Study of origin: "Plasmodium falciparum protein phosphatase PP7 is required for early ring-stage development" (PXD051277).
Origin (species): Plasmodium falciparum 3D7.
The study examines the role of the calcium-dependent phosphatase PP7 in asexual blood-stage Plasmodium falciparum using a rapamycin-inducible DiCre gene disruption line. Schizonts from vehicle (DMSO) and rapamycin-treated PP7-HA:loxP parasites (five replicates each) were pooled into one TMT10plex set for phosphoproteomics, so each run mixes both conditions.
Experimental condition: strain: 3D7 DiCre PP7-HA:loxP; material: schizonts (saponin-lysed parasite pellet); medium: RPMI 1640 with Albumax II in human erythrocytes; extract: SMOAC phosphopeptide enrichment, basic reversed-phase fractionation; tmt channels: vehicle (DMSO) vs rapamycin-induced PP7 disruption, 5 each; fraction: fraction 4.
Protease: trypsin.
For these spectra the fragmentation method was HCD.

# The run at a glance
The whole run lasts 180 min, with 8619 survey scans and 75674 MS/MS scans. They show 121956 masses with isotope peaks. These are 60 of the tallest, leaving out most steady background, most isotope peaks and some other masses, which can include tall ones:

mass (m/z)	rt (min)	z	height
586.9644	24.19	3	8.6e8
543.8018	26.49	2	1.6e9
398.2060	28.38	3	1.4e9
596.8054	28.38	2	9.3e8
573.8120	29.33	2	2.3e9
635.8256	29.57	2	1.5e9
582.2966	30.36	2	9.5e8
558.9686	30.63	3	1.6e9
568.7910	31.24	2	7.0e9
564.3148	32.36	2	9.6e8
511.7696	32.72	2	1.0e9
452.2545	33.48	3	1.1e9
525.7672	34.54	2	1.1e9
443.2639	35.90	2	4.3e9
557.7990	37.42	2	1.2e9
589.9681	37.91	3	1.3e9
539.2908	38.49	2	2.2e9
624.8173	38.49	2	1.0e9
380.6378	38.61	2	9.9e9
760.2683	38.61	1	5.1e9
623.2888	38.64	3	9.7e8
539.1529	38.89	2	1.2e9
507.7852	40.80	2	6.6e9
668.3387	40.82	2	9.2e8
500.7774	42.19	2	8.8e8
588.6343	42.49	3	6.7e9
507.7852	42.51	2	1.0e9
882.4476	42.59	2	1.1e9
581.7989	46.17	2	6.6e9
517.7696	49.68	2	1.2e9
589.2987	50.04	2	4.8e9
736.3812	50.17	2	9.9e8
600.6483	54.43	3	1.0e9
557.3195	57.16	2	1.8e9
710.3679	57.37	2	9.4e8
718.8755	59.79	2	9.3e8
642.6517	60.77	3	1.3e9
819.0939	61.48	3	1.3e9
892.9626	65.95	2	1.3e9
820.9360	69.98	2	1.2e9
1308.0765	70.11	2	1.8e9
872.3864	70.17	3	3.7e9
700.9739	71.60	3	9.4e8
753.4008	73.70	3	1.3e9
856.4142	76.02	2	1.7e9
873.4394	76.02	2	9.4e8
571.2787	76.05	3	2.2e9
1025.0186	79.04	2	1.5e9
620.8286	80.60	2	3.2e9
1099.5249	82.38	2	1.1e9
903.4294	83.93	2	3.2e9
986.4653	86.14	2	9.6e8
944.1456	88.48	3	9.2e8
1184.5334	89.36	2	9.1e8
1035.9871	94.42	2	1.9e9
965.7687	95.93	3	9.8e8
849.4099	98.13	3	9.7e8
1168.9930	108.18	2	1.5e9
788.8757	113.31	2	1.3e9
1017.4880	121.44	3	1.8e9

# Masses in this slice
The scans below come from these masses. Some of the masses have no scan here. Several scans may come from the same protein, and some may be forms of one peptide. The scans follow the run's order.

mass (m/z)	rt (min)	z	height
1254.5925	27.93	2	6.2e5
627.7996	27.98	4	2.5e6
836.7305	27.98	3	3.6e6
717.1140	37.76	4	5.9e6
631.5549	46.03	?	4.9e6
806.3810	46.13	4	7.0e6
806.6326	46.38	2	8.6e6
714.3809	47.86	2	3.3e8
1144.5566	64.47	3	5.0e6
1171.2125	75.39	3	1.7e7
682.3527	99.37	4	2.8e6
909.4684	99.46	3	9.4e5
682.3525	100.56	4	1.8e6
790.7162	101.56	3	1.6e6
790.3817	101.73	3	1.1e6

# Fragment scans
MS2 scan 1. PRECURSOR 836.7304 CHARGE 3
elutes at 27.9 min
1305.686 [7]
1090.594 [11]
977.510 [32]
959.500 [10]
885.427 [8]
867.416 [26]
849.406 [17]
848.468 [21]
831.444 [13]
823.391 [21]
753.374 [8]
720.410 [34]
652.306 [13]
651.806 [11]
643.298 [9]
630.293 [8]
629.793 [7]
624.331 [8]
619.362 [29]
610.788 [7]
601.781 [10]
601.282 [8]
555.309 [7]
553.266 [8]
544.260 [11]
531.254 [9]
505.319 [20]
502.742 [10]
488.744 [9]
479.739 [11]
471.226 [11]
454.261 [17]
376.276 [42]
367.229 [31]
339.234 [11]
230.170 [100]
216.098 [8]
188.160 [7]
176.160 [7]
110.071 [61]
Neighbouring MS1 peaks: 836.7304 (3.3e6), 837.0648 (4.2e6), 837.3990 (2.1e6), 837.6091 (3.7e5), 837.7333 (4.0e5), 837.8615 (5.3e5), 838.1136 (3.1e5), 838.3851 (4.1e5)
Peptide call: [TMT6plex]-HSTS[Phospho]ENHTNTIEQTNEK[TMT6plex]
Probability: 0.85
Alternative assignments: [TMT6plex]-HSTSENHT[Phospho]NTIEQTNEK[TMT6plex] - 0.10
What each peak is, taking the likeliest candidate: [(376.28, "y1"), (505.32, "y2"), (619.36, "y3"), (720.41, "y4"), (848.47, "y5"), (977.51, "y6"), (1090.59, "y7"), (1305.69, "y9"), (367.23, "b1"), (454.26, "b2"), (555.31, "b3"), (831.44, "y5-NH3"), (959.50, "y6-H2O"), (885.43, "y13-NH3²⁺"), (624.33, "b4-H3PO4"), (753.37, "b5-H3PO4"), (867.42, "b6-H3PO4"), (502.74, "b7-H3PO4²⁺"), (553.27, "b8-H3PO4²⁺"), (339.23, "a1"), (216.10, "TN internal"), (110.07, "immonium H"), (230.17, "tag ion")]

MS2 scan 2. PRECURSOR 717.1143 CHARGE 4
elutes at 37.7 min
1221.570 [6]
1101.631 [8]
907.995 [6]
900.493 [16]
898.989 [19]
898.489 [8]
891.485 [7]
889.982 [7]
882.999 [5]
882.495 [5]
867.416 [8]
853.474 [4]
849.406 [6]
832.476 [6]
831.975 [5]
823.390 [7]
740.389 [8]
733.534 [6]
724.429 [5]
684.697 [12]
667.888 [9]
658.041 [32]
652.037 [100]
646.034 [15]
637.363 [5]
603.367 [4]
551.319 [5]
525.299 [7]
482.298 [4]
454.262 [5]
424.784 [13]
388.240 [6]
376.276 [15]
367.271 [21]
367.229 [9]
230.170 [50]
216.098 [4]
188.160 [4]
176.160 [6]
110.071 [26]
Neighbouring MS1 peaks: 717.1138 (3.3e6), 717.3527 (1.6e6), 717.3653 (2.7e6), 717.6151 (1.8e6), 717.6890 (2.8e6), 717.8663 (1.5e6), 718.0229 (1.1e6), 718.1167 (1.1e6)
Compared with scan 1, the neutral mass is about 357.26 Da heavier. Shared peaks include that scan's b1, b2 and y1.
Peptide call: [TMT6plex]-HSTS[Phospho]ENHTNTIEQTNEK[TMT6plex]K[TMT6plex]
Probability: 0.55
Alternative assignments: [TMT6plex]-HST[Phospho]SENHTNTIEQTNEK[TMT6plex]K[TMT6plex] - 0.30; [TMT6plex]-HSTSENHT[Phospho]NTIEQTNEK[TMT6plex]K[TMT6plex] - 0.05
What each peak is, taking the likeliest candidate: [(376.28, "y1"), (733.53, "y2"), (367.27, "y2²⁺"), (603.37, "y6²⁺"), (667.89, "y7²⁺"), (724.43, "y8²⁺"), (831.98, "y10²⁺"), (882.50, "y11²⁺"), (367.23, "b1"), (454.26, "b2"), (867.42, "b6-H3PO4"), (110.07, "immonium H"), (230.17, "tag ion"), (832.48, "y10²⁺ isotope"), (883.00, "y11²⁺ isotope")]

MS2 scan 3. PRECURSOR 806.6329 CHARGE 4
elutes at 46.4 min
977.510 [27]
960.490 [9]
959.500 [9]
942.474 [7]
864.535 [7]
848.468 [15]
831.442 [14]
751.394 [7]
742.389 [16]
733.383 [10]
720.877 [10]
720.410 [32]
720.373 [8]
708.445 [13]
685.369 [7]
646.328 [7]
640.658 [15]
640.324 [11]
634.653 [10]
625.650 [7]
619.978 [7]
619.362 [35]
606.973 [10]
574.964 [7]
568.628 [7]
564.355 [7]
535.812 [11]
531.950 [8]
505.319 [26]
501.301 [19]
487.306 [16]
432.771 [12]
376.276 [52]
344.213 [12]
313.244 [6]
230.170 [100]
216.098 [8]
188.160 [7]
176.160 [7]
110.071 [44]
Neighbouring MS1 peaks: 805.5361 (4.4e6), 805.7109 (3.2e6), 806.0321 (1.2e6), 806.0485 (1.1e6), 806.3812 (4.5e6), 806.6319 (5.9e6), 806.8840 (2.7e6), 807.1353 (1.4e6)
Peptide call: [TMT6plex]-NYK[TMT6plex]HS[Phospho]TSENHT[Phospho]NTIEQTNEK[TMT6plex] picked at isotope +1
Probability: 0.40
Alternative assignments: [TMT6plex]-NYK[TMT6plex]HS[Phospho]TSENHTNT[Phospho]IEQTNEK[TMT6plex] picked at isotope +1 - 0.25; [TMT6plex]-NYK[TMT6plex]HSTS[Phospho]ENHT[Phospho]NTIEQTNEK[TMT6plex] picked at isotope +1 - 0.05; [TMT6plex]-NYK[TMT6plex]HS[Phospho]TS[Phospho]ENHTNTIEQTNEK[TMT6plex] picked at isotope +1 - 0.05
What each peak is, taking the likeliest candidate: [(376.28, "y1"), (505.32, "y2"), (619.36, "y3"), (720.41, "y4"), (848.47, "y5"), (977.51, "y6"), (344.21, "b1"), (864.54, "b3"), (432.77, "b3²⁺"), (501.30, "b4²⁺"), (487.31, "y2-H2O"), (831.44, "y5-NH3"), (959.50, "y6-H2O"), (960.49, "y6-NH3"), (535.81, "b5-H3PO4²⁺"), (751.39, "b9-H3PO4²⁺"), (216.10, "NT internal"), (110.07, "immonium H"), (230.17, "tag ion")]

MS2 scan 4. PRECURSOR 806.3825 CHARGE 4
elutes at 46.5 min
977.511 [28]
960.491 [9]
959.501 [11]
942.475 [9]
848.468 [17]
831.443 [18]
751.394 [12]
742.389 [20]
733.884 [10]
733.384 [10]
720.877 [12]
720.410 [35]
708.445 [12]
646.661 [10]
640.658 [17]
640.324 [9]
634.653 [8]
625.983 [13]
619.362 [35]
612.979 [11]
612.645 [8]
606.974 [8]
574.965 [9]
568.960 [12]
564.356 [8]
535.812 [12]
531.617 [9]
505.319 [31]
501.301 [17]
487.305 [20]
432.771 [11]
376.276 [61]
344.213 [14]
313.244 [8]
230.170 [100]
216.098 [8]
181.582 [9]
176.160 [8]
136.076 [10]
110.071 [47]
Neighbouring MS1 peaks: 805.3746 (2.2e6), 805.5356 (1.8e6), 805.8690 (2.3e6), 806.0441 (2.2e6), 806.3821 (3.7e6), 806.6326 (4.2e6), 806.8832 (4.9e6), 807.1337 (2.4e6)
Peptide call: [TMT6plex]-NYK[TMT6plex]HS[Phospho]TSENHT[Phospho]NTIEQTNEK[TMT6plex]
Probability: 0.40
Alternative assignments: [TMT6plex]-NYK[TMT6plex]HS[Phospho]TSENHTNT[Phospho]IEQTNEK[TMT6plex] - 0.25; [TMT6plex]-NYK[TMT6plex]HSTS[Phospho]ENHT[Phospho]NTIEQTNEK[TMT6plex] - 0.10; [TMT6plex]-NYK[TMT6plex]HSTS[Phospho]ENHTNT[Phospho]IEQTNEK[TMT6plex] - 0.05
What each peak is, taking the likeliest candidate: [(376.28, "y1"), (505.32, "y2"), (619.36, "y3"), (720.41, "y4"), (848.47, "y5"), (977.51, "y6"), (344.21, "b1"), (432.77, "b3²⁺"), (501.30, "b4²⁺"), (487.31, "y2-H2O"), (831.44, "y5-NH3"), (959.50, "y6-H2O"), (960.49, "y6-NH3"), (535.81, "b5-H3PO4²⁺"), (751.39, "b9-H3PO4²⁺"), (216.10, "NT internal"), (110.07, "immonium H"), (136.08, "immonium Y"), (230.17, "tag ion")]

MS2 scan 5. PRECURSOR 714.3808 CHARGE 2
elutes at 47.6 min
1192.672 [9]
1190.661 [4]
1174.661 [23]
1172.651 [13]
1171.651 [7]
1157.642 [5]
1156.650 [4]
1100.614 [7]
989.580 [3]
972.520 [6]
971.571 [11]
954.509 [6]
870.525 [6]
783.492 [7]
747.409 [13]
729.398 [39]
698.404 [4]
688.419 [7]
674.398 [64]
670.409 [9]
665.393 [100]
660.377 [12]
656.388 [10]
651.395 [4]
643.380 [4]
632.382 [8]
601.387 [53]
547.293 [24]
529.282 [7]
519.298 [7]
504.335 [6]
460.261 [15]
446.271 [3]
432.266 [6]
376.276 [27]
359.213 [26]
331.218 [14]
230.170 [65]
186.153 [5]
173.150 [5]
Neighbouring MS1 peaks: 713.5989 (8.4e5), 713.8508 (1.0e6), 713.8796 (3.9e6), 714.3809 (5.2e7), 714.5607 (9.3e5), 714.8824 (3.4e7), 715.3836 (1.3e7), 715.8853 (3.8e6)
Peptide call: [TMT6plex]-ETSLS[Phospho]PQK[TMT6plex]
Probability: 0.99
Alternative assignments: none in contention
What each peak is: [(376.28, "y1"), (504.34, "y2"), (601.39, "y3"), (359.21, "b1"), (460.26, "b2"), (547.29, "b3"), (660.38, "b4"), (670.41, "y4-H3PO4"), (783.49, "y5-H3PO4"), (870.53, "y6-H3PO4"), (971.57, "y7-H3PO4"), (529.28, "b3-H2O"), (729.40, "b5-H3PO4"), (954.51, "b7-H3PO4"), (331.22, "a1"), (432.27, "a2"), (519.30, "a3"), (632.38, "a4"), (665.39, "parent-H3PO4²⁺"), (230.17, "tag ion")]

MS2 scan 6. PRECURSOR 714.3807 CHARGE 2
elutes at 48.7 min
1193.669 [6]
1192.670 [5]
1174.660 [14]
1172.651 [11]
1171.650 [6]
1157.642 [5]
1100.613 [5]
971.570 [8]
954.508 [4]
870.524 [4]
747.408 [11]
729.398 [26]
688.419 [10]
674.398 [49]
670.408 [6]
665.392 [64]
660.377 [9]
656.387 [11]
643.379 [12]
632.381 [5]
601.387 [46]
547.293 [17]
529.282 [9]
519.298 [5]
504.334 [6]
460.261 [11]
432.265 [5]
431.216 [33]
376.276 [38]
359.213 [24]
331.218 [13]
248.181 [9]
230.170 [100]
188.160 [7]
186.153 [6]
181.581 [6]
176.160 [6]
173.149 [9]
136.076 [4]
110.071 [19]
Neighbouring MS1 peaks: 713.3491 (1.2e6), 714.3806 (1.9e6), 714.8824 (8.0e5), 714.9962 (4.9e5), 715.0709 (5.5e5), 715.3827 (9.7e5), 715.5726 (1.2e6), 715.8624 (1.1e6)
The same precursor as scan 5. Shared peaks include that scan's b1, b2, b3, b4, y1, y2 and y3.
Peptide call: [TMT6plex]-ETSLS[Phospho]PQK[TMT6plex]
Probability: 0.99
Alternative assignments: none in contention
What each peak is: [(376.28, "y1"), (504.33, "y2"), (601.39, "y3"), (359.21, "b1"), (460.26, "b2"), (547.29, "b3"), (660.38, "b4"), (670.41, "y4-H3PO4"), (870.52, "y6-H3PO4"), (971.57, "y7-H3PO4"), (529.28, "b3-H2O"), (729.40, "b5-H3PO4"), (954.51, "b7-H3PO4"), (331.22, "a1"), (432.27, "a2"), (519.30, "a3"), (632.38, "a4"), (665.39, "parent-H3PO4²⁺"), (230.17, "tag ion")]

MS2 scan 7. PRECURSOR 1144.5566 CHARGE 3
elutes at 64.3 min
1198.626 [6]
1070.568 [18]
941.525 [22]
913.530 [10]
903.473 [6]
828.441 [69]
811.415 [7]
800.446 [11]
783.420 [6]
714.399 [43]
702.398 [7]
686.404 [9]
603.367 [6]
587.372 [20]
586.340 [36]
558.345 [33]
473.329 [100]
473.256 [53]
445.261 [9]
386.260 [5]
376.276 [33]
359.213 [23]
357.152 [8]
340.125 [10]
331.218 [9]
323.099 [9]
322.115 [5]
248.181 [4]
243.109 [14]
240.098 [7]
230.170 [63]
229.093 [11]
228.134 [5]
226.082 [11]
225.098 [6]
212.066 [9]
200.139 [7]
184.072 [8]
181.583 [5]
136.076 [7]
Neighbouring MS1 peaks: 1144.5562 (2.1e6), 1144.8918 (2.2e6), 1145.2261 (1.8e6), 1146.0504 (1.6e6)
Peptide call: [TMT6plex]-ENIQNIEQNNINNQYNQNNSNDNPK[TMT6plex]
Probability: 0.99
Alternative assignments: none in contention
What each peak is: [(376.28, "y1"), (473.33, "y2"), (587.37, "y3"), (702.40, "y4"), (903.47, "y6"), (359.21, "b1"), (473.26, "b2"), (586.34, "b3"), (714.40, "b4"), (828.44, "b5"), (941.53, "b6"), (1070.57, "b7"), (1198.63, "b8"), (811.42, "b5-NH3"), (331.22, "a1"), (445.26, "a2"), (558.35, "a3"), (686.40, "a4"), (800.45, "a5"), (913.53, "a6"), (200.14, "NI-CO internal"), (228.13, "NI internal"), (229.09, "NN internal"), (243.11, "QN internal"), (357.15, "QNN internal"), (136.08, "immonium Y"), (230.17, "tag ion")]

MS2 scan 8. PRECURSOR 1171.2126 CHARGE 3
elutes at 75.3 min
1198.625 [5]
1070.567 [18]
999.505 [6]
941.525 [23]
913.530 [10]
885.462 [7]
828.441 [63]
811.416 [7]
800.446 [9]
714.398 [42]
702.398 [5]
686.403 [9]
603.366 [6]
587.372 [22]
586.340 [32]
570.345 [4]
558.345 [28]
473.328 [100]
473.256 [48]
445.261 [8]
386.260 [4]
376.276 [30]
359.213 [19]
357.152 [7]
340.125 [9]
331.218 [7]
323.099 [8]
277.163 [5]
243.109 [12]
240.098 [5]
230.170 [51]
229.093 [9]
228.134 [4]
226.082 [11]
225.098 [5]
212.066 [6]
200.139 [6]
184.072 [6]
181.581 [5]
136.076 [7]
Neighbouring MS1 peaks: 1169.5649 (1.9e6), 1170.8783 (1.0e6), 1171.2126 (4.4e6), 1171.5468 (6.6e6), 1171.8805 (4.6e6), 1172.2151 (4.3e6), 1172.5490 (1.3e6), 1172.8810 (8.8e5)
Against scan 7, this peptide measures about 79.97 Da heavier. Recurring here: scan 7's b5, b6, b7, b8, y1, y2, y3 and y4.
Peptide call: [TMT6plex]-ENIQNIEQNNINNQYNQNNS[Phospho]NDNPK[TMT6plex]
Probability: 0.99
Alternative assignments: none in contention
What each peak is: [(376.28, "y1"), (473.33, "y2"), (587.37, "y3"), (702.40, "y4"), (359.21, "b1"), (473.26, "b2"), (586.34, "b3"), (714.40, "b4"), (828.44, "b5"), (941.53, "b6"), (1070.57, "b7"), (1198.63, "b8"), (570.35, "y3-NH3"), (885.46, "y6-H3PO4"), (999.51, "y7-H3PO4"), (811.42, "b5-NH3"), (331.22, "a1"), (445.26, "a2"), (558.35, "a3"), (686.40, "a4"), (800.45, "a5"), (913.53, "a6"), (200.14, "NI-CO internal"), (228.13, "NI internal"), (229.09, "NN internal"), (243.11, "QN internal"), (357.15, "QNN internal"), (136.08, "immonium Y"), (230.17, "tag ion")]

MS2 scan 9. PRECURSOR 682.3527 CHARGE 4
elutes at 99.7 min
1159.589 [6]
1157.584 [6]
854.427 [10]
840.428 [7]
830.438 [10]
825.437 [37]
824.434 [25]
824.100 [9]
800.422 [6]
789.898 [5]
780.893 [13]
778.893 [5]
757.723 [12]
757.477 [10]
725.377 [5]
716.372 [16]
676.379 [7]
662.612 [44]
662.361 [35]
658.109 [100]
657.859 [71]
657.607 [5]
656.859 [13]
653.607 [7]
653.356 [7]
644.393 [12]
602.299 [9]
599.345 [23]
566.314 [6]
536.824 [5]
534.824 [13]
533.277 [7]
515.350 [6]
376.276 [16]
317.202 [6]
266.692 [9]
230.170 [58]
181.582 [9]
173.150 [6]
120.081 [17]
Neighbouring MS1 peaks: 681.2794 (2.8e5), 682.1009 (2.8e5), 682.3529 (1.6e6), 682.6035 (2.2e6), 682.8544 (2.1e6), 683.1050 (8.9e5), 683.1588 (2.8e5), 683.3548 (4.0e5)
Peptide call: [TMT6plex]-SSES[Phospho]LK[TMT6plex]EDDEFFLERK[TMT6plex]
Probability: 0.95
Alternative assignments: none in contention
What each peak is: [(376.28, "y1"), (266.69, "y2²⁺"), (534.82, "y6²⁺"), (599.35, "y7²⁺"), (656.86, "y8²⁺"), (778.89, "y10²⁺"), (676.38, "y12³⁺"), (317.20, "b1"), (533.28, "b3"), (515.35, "y2-NH3"), (644.39, "y3-NH3"), (757.48, "y4-NH3"), (602.30, "b4-H3PO4"), (536.82, "b6-H3PO4²⁺"), (716.37, "b9-H3PO4²⁺"), (780.89, "b10-H3PO4²⁺"), (854.43, "b11-H3PO4²⁺"), (657.86, "parent-H3PO4⁴⁺"), (120.08, "immonium F"), (230.17, "tag ion"), (658.11, "parent-H3PO4⁴⁺ isotope")]

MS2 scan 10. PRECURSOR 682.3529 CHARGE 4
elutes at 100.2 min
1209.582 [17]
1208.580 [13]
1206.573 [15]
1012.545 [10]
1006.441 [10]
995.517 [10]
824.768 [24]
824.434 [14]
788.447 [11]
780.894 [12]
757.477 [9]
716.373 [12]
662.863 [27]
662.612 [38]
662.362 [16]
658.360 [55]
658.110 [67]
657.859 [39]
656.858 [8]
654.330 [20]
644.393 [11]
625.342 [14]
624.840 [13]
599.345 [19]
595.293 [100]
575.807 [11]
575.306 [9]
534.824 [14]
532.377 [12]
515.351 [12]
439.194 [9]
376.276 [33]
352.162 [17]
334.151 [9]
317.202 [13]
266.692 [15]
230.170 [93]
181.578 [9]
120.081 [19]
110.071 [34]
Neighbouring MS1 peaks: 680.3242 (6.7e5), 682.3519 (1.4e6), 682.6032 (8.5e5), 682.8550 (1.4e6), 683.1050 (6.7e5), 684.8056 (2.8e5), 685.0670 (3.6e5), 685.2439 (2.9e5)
Peptide call: [TMT6plex]-SS[Phospho]ESLK[TMT6plex]EDDEFFLERK[TMT6plex]
Probability: 0.45
Alternative assignments: [TMT6plex]-SSES[Phospho]LK[TMT6plex]EDDEFFLERK[TMT6plex] - 0.40; [TMT6plex]-S[Phospho]SESLK[TMT6plex]EDDEFFLERK[TMT6plex] - 0.05
What each peak is, taking the likeliest candidate: [(376.28, "y1"), (532.38, "y2"), (266.69, "y2²⁺"), (534.82, "y6²⁺"), (599.35, "y7²⁺"), (656.86, "y8²⁺"), (317.20, "b1"), (515.35, "y2-NH3"), (644.39, "y3-NH3"), (757.48, "y4-NH3"), (716.37, "b9-H3PO4²⁺"), (780.89, "b10-H3PO4²⁺"), (657.86, "parent-H3PO4⁴⁺"), (120.08, "immonium F"), (230.17, "tag ion"), (658.11, "parent-H3PO4⁴⁺ isotope"), (658.36, "parent-H3PO4⁴⁺ 2nd isotope")]

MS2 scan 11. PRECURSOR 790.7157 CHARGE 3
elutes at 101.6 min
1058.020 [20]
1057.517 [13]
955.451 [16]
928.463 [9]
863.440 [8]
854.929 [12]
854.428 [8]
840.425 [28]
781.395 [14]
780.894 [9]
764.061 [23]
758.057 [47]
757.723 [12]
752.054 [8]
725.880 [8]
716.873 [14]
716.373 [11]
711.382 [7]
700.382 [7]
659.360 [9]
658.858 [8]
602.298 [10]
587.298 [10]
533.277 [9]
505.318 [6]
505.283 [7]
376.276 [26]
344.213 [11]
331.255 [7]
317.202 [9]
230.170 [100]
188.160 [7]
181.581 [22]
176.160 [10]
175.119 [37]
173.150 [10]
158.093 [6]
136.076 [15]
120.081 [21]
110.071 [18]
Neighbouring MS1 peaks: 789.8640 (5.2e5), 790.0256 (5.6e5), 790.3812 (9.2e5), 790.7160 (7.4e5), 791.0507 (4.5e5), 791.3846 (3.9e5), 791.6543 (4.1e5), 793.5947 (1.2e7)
Peptide call: [TMT6plex]-SSES[Phospho]LK[TMT6plex]EDDEFFLER picked at isotope +1
Probability: 0.95
Alternative assignments: none in contention
What each peak is: [(175.12, "y1"), (711.38, "y5"), (840.43, "y6"), (955.45, "y7"), (317.20, "b1"), (533.28, "b3"), (158.09, "y1-NH3"), (602.30, "b4-H3PO4"), (658.86, "b8-H3PO4²⁺"), (716.37, "b9-H3PO4²⁺"), (780.89, "b10-H3PO4²⁺"), (854.43, "b11-H3PO4²⁺"), (505.28, "a3"), (757.72, "parent-H3PO4³⁺"), (120.08, "immonium F"), (230.17, "tag ion"), (659.36, "b8-H3PO4²⁺ isotope"), (716.87, "b9-H3PO4²⁺ isotope"), (758.06, "parent-H3PO4³⁺ isotope"), (781.40, "b10-H3PO4²⁺ isotope"), (854.93, "b11-H3PO4²⁺ isotope")]

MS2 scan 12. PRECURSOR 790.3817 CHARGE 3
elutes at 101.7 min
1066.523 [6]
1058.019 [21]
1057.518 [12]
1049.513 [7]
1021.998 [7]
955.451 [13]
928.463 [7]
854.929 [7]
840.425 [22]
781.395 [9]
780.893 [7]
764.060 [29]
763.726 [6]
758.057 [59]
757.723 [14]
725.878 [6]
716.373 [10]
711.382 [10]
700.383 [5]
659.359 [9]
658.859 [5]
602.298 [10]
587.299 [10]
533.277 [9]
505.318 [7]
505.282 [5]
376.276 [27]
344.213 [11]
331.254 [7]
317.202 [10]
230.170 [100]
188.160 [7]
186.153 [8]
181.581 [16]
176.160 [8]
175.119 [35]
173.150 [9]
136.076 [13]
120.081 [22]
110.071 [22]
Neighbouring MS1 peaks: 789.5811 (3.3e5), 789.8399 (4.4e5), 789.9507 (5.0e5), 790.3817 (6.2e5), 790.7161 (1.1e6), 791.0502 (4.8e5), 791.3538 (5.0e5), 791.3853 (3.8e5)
Peptide call: [TMT6plex]-SSES[Phospho]LK[TMT6plex]EDDEFFLER
Probability: 0.95
Alternative assignments: none in contention
What each peak is: [(175.12, "y1"), (711.38, "y5"), (840.43, "y6"), (955.45, "y7"), (317.20, "b1"), (533.28, "b3"), (602.30, "b4-H3PO4"), (658.86, "b8-H3PO4²⁺"), (716.37, "b9-H3PO4²⁺"), (780.89, "b10-H3PO4²⁺"), (505.28, "a3"), (757.72, "parent-H3PO4³⁺"), (120.08, "immonium F"), (230.17, "tag ion"), (781.40, "b10-H3PO4²⁺ isotope")]

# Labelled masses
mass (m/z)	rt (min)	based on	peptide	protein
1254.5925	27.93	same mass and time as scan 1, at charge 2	[TMT6plex]-HSTS[Phospho]ENHTNTIEQTNEK[TMT6plex] (site uncertain)	Uncharacterized protein (A0A5K1K961)
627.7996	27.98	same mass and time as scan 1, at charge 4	[TMT6plex]-HSTS[Phospho]ENHTNTIEQTNEK[TMT6plex] (site uncertain)	Uncharacterized protein (A0A5K1K961)
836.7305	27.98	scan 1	[TMT6plex]-HSTS[Phospho]ENHTNTIEQTNEK[TMT6plex] (site uncertain)	Uncharacterized protein (A0A5K1K961)
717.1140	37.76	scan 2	[TMT6plex]-HSTS[Phospho]ENHTNTIEQTNEK[TMT6plex]K[TMT6plex] (site uncertain)	Uncharacterized protein (A0A5K1K961)
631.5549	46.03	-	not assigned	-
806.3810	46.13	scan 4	[TMT6plex]-NYK[TMT6plex]HS[Phospho]TSENHT[Phospho]NTIEQTNEK[TMT6plex] (only a guess)	Uncharacterized protein (A0A5K1K961), if the peptide is right
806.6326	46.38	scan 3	[TMT6plex]-NYK[TMT6plex]HS[Phospho]TSENHT[Phospho]NTIEQTNEK[TMT6plex] picked at isotope +1 (only a guess)	Uncharacterized protein (A0A5K1K961), if the peptide is right
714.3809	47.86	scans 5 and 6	[TMT6plex]-ETSLS[Phospho]PQK[TMT6plex]	Ubiquitin carboxyl-terminal hydrolase (Q8I3J3)
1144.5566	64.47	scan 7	[TMT6plex]-ENIQNIEQNNINNQYNQNNSNDNPK[TMT6plex]	Ubiquitin carboxyl-terminal hydrolase (Q8I3J3)
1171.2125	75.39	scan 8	[TMT6plex]-ENIQNIEQNNINNQYNQNNS[Phospho]NDNPK[TMT6plex]	Ubiquitin carboxyl-terminal hydrolase (Q8I3J3)
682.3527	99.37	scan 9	[TMT6plex]-SSES[Phospho]LK[TMT6plex]EDDEFFLERK[TMT6plex]	Uncharacterized protein (A0A5K1K961)
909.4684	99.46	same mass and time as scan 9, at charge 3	[TMT6plex]-SSES[Phospho]LK[TMT6plex]EDDEFFLERK[TMT6plex]	Uncharacterized protein (A0A5K1K961)
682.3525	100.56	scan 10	[TMT6plex]-SS[Phospho]ESLK[TMT6plex]EDDEFFLERK[TMT6plex] (site uncertain)	Uncharacterized protein (A0A5K1K961)
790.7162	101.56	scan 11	[TMT6plex]-SSES[Phospho]LK[TMT6plex]EDDEFFLER picked at isotope +1	Uncharacterized protein (A0A5K1K961)
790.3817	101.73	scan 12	[TMT6plex]-SSES[Phospho]LK[TMT6plex]EDDEFFLER	Uncharacterized protein (A0A5K1K961)

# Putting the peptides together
- Scans 1, 2, 9, 10, 11 and 12: 4 peptides of Uncharacterized protein (PF3D7_1365800, A0A5K1K961). These scans cover residues 13-28 and 277-294 of its 329 residues. Scans 3 and 4 may belong here too.
- Scans 5, 6, 7 and 8: 2 peptides of Ubiquitin carboxyl-terminal hydrolase (PF3D7_0527200, Q8I3J3). These scans cover residues 448-480 of its 605 residues.